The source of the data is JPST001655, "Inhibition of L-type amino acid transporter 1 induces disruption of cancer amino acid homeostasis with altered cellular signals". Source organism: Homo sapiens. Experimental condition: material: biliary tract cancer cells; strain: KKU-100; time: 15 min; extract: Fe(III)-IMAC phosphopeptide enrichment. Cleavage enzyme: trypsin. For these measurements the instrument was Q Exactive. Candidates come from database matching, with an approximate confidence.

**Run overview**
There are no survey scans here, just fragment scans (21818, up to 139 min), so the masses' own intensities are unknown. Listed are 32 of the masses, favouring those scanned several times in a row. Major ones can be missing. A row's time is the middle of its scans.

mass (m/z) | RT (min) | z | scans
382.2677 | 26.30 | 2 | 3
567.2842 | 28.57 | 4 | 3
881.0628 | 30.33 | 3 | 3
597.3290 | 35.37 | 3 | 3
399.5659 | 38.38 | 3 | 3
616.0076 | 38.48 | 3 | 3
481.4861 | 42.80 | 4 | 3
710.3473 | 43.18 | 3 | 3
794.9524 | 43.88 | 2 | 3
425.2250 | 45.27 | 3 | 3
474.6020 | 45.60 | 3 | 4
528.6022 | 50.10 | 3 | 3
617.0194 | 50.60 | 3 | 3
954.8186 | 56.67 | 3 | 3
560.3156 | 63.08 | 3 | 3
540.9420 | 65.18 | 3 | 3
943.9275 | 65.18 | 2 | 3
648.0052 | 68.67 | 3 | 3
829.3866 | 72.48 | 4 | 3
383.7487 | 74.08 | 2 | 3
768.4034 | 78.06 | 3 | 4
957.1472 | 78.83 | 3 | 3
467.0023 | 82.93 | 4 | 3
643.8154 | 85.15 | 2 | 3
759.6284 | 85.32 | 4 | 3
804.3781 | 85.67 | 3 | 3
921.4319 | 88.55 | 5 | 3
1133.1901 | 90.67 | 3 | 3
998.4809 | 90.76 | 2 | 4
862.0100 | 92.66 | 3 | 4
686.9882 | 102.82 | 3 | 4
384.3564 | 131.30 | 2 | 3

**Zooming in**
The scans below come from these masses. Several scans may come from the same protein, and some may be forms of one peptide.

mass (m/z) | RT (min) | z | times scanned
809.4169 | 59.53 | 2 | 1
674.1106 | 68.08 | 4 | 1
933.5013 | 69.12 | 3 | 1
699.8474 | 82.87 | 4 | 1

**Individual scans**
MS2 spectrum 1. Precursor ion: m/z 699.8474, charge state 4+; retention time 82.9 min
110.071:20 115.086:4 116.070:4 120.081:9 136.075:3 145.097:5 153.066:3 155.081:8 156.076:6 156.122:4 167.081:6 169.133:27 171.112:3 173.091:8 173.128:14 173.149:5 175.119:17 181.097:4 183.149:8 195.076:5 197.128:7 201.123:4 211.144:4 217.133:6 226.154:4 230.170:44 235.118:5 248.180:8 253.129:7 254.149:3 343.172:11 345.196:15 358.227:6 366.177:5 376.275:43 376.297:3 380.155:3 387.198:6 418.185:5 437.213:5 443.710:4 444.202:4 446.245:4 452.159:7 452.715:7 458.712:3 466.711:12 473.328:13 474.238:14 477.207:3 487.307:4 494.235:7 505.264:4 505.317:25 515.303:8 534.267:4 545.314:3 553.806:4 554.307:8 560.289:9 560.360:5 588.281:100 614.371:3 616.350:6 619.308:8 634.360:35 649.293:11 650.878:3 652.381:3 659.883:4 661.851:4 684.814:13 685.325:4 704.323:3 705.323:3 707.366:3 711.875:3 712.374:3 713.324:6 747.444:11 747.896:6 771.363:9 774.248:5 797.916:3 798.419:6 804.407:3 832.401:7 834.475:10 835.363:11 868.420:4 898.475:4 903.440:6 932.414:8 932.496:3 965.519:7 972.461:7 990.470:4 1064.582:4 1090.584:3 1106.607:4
Peptide call: [+229.1629]-DENPFASLTATSQPIAAAARS[+79.9663]PDR picked at isotope +1 (good)
Source protein: Ubiquitin conjugation factor E4 B (UBE4B, O95155)
Ions assigned: 175.119 is y1, 387.198 is y3, 345.196 is b1, 474.238 is b2, 588.281 is b3, 832.401 is b5, 903.440 is b6, 990.470 is b7, 1106.607 is y11-H3PO4, 553.806 is y11-H3PO4++, 711.875 is y14-H3PO4++, 797.916 is y16-H3PO4++, 972.461 is b7-H2O, 446.245 is a2, 560.289 is a3, 804.407 is a5, 120.081 is imm F, 230.170 is whole tag, 554.307 is y11-H3PO4++ 13C, 712.374 is y14-H3PO4++ 13C, 798.419 is y16-H3PO4++ 13C

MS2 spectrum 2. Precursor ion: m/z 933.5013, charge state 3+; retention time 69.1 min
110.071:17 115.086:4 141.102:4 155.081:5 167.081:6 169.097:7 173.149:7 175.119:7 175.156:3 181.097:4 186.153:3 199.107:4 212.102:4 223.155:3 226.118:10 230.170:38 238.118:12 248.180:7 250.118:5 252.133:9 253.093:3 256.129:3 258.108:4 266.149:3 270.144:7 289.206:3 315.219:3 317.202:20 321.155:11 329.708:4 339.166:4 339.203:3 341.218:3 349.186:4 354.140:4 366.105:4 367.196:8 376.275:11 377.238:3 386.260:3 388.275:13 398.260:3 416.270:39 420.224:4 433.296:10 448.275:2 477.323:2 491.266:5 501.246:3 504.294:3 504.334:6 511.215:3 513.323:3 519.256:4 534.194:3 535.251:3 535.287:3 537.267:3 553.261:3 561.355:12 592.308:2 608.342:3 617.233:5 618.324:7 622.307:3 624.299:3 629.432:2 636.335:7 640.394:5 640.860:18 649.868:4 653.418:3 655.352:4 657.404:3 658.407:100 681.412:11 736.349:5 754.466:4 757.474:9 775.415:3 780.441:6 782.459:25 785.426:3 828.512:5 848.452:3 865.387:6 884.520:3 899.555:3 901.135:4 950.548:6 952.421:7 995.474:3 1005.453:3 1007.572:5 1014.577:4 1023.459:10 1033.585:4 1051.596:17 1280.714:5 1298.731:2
Peptide call: [+229.1629]-SVPPATPATPTS[+79.9663]PATVDAAVPGAGK[+229.1629] (fair); else [+229.1629]-SVPPATPATPTSPAT[+79.9663]VDAAVPGAGK[+229.1629] (speculative); else [+229.1629]-SVPPATPATPT[+79.9663]SPATVDAAVPGAGK[+229.1629] (speculative)
Source protein: Phostensin (PPP1R18, Q6NYC8)
Ions assigned, taking the likeliest candidate: 376.275 is y1, 433.296 is y2, 504.334 is y3, 561.355 is y4, 658.407 is y5, 329.708 is y5++, 757.474 is y6, 828.512 is y7, 899.555 is y8, 1014.577 is y9, 317.202 is b1, 416.270 is b2, 513.323 is b3, 681.412 is b5, 782.459 is b6, 950.548 is b8, 1051.596 is b9, 398.260 is b2-H2O, 1033.585 is b9-H2O, 289.206 is a1, 388.275 is a2, 653.418 is a5, 754.466 is a6, 141.102 is int PA-CO, 155.081 is int PG, 169.097 is int PA, 181.097 is int TP-H2O, 199.107 is int TP, 226.118 is int PGA, 252.133 is int PAT-H2O, 258.108 is int DAA, 266.149 is int PPA, 270.144 is int PAT, 339.203 is int AAVP, 366.105 is int PTS[+79.9663], 367.196 is int PPAT, 534.194 is int PTS[+79.9663]PA, 535.287 is int PPATPA, 230.170 is whole tag

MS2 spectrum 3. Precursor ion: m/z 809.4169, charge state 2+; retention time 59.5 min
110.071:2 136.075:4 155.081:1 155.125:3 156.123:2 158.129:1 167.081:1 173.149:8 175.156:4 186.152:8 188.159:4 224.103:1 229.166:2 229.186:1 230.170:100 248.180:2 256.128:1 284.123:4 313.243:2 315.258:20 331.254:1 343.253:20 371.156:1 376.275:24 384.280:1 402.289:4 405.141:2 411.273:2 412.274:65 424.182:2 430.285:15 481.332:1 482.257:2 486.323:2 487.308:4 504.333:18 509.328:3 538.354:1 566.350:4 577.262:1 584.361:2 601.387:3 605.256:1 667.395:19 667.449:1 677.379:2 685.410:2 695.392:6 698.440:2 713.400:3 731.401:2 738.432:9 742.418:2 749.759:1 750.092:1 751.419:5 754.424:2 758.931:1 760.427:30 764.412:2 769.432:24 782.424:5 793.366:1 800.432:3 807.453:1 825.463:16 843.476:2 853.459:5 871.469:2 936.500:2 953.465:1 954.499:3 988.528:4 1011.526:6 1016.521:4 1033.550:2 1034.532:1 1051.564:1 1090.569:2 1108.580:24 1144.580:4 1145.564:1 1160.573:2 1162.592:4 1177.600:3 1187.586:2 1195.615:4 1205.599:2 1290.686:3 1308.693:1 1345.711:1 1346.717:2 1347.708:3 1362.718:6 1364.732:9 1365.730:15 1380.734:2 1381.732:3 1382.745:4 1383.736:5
Peptide call: [+229.1629]-LS[+79.9663]PGESAYQK[+229.1629] (firm)
Source protein: Phostensin (PPP1R18, Q6NYC8)
Ions assigned: 376.275 is y1, 504.333 is y2, 667.395 is y3, 738.432 is y4, 825.463 is y5, 954.499 is y6, 1011.526 is y7, 1108.580 is y8, 343.253 is b1, 793.366 is b5, 486.323 is y2-H2O, 487.308 is y2-NH3, 807.453 is y5-H2O, 936.500 is y6-H2O, 1090.569 is y8-H2O, 1177.600 is y9-H3PO4, 412.274 is b2-H3PO4, 509.328 is b3-H3PO4, 566.350 is b4-H3PO4, 695.392 is b5-H3PO4, 782.424 is b6-H3PO4, 853.459 is b7-H3PO4, 1016.521 is b8-H3PO4, 1144.580 is b9-H3PO4, 315.258 is a1, 482.257 is a2, 760.427 is prec-H3PO4++, 155.081 is int PG, 284.123 is int PGE, 371.156 is int PGES, 605.256 is int PGESAY, 136.075 is imm Y, 230.170 is whole tag

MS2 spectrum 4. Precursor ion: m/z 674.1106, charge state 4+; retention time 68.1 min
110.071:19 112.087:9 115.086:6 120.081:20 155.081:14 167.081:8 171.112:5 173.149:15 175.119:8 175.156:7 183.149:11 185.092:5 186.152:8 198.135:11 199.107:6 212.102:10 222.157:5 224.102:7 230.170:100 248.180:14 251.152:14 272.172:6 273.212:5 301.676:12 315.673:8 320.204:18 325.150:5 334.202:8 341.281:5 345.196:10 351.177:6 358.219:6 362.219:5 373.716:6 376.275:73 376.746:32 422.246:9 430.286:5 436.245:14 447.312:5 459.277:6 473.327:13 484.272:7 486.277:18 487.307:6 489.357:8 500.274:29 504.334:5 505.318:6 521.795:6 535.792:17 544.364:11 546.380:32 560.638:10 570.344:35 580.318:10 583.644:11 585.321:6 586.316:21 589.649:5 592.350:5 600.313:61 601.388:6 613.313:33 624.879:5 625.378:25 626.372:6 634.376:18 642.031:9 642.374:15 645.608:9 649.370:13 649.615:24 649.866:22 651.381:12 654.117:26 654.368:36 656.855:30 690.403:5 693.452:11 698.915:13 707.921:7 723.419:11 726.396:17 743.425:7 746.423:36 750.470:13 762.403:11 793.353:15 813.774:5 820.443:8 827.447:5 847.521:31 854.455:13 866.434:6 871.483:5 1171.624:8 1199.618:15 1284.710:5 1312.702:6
Peptide call: [+229.1629]-DRELQQAELPNRS[+79.9663]PGFGIK[+229.1629] (firm)
Source protein: Pre-mRNA-processing factor 40 homolog B (PRPF40B, Q6NWY9)
Ions assigned: 376.275 is y1, 489.357 is y2, 546.380 is y3, 693.452 is y4, 750.470 is y5, 847.521 is y6, 345.196 is b1, 251.152 is b2++, 315.673 is b3++, 743.425 is b4, 871.483 is b5, 436.245 is b5++, 500.274 is b6++, 535.792 is b7++, 1199.618 is b8, 600.313 is b8++, 1312.702 is b9, 656.855 is b9++, 762.403 is b11++, 560.638 is b12+++, 642.374 is y10-H3PO4++, 698.915 is y11-H3PO4++, 484.272 is b2-NH3, 613.313 is b3-NH3, 726.396 is b4-NH3, 854.455 is b5-NH3, 1171.624 is a8, 1284.710 is a9, 649.615 is prec-H3PO4++++, 112.087 is imm R-NH3, 120.081 is imm F, 230.170 is whole tag, 649.866 is prec-H3PO4++++ 13C

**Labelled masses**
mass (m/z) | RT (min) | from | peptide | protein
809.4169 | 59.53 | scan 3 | [+229.1629]-LS[+79.9663]PGESAYQK[+229.1629] | PPP1R18
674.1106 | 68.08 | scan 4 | [+229.1629]-DRELQQAELPNRS[+79.9663]PGFGIK[+229.1629] | PRPF40B
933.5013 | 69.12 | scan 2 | [+229.1629]-SVPPATPATPTS[+79.9663]PATVDAAVPGAGK[+229.1629] (site uncertain) | PPP1R18
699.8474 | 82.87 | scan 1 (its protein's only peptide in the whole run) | [+229.1629]-DENPFASLTATSQPIAAAARS[+79.9663]PDR picked at isotope +1 | UBE4B (rests on one peptide)

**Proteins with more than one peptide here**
- Scans 2 and 3: 2 peptides of Phostensin (PPP1R18, Q6NYC8). These scans cover residues 223-232 and 479-503 of its 613 residues.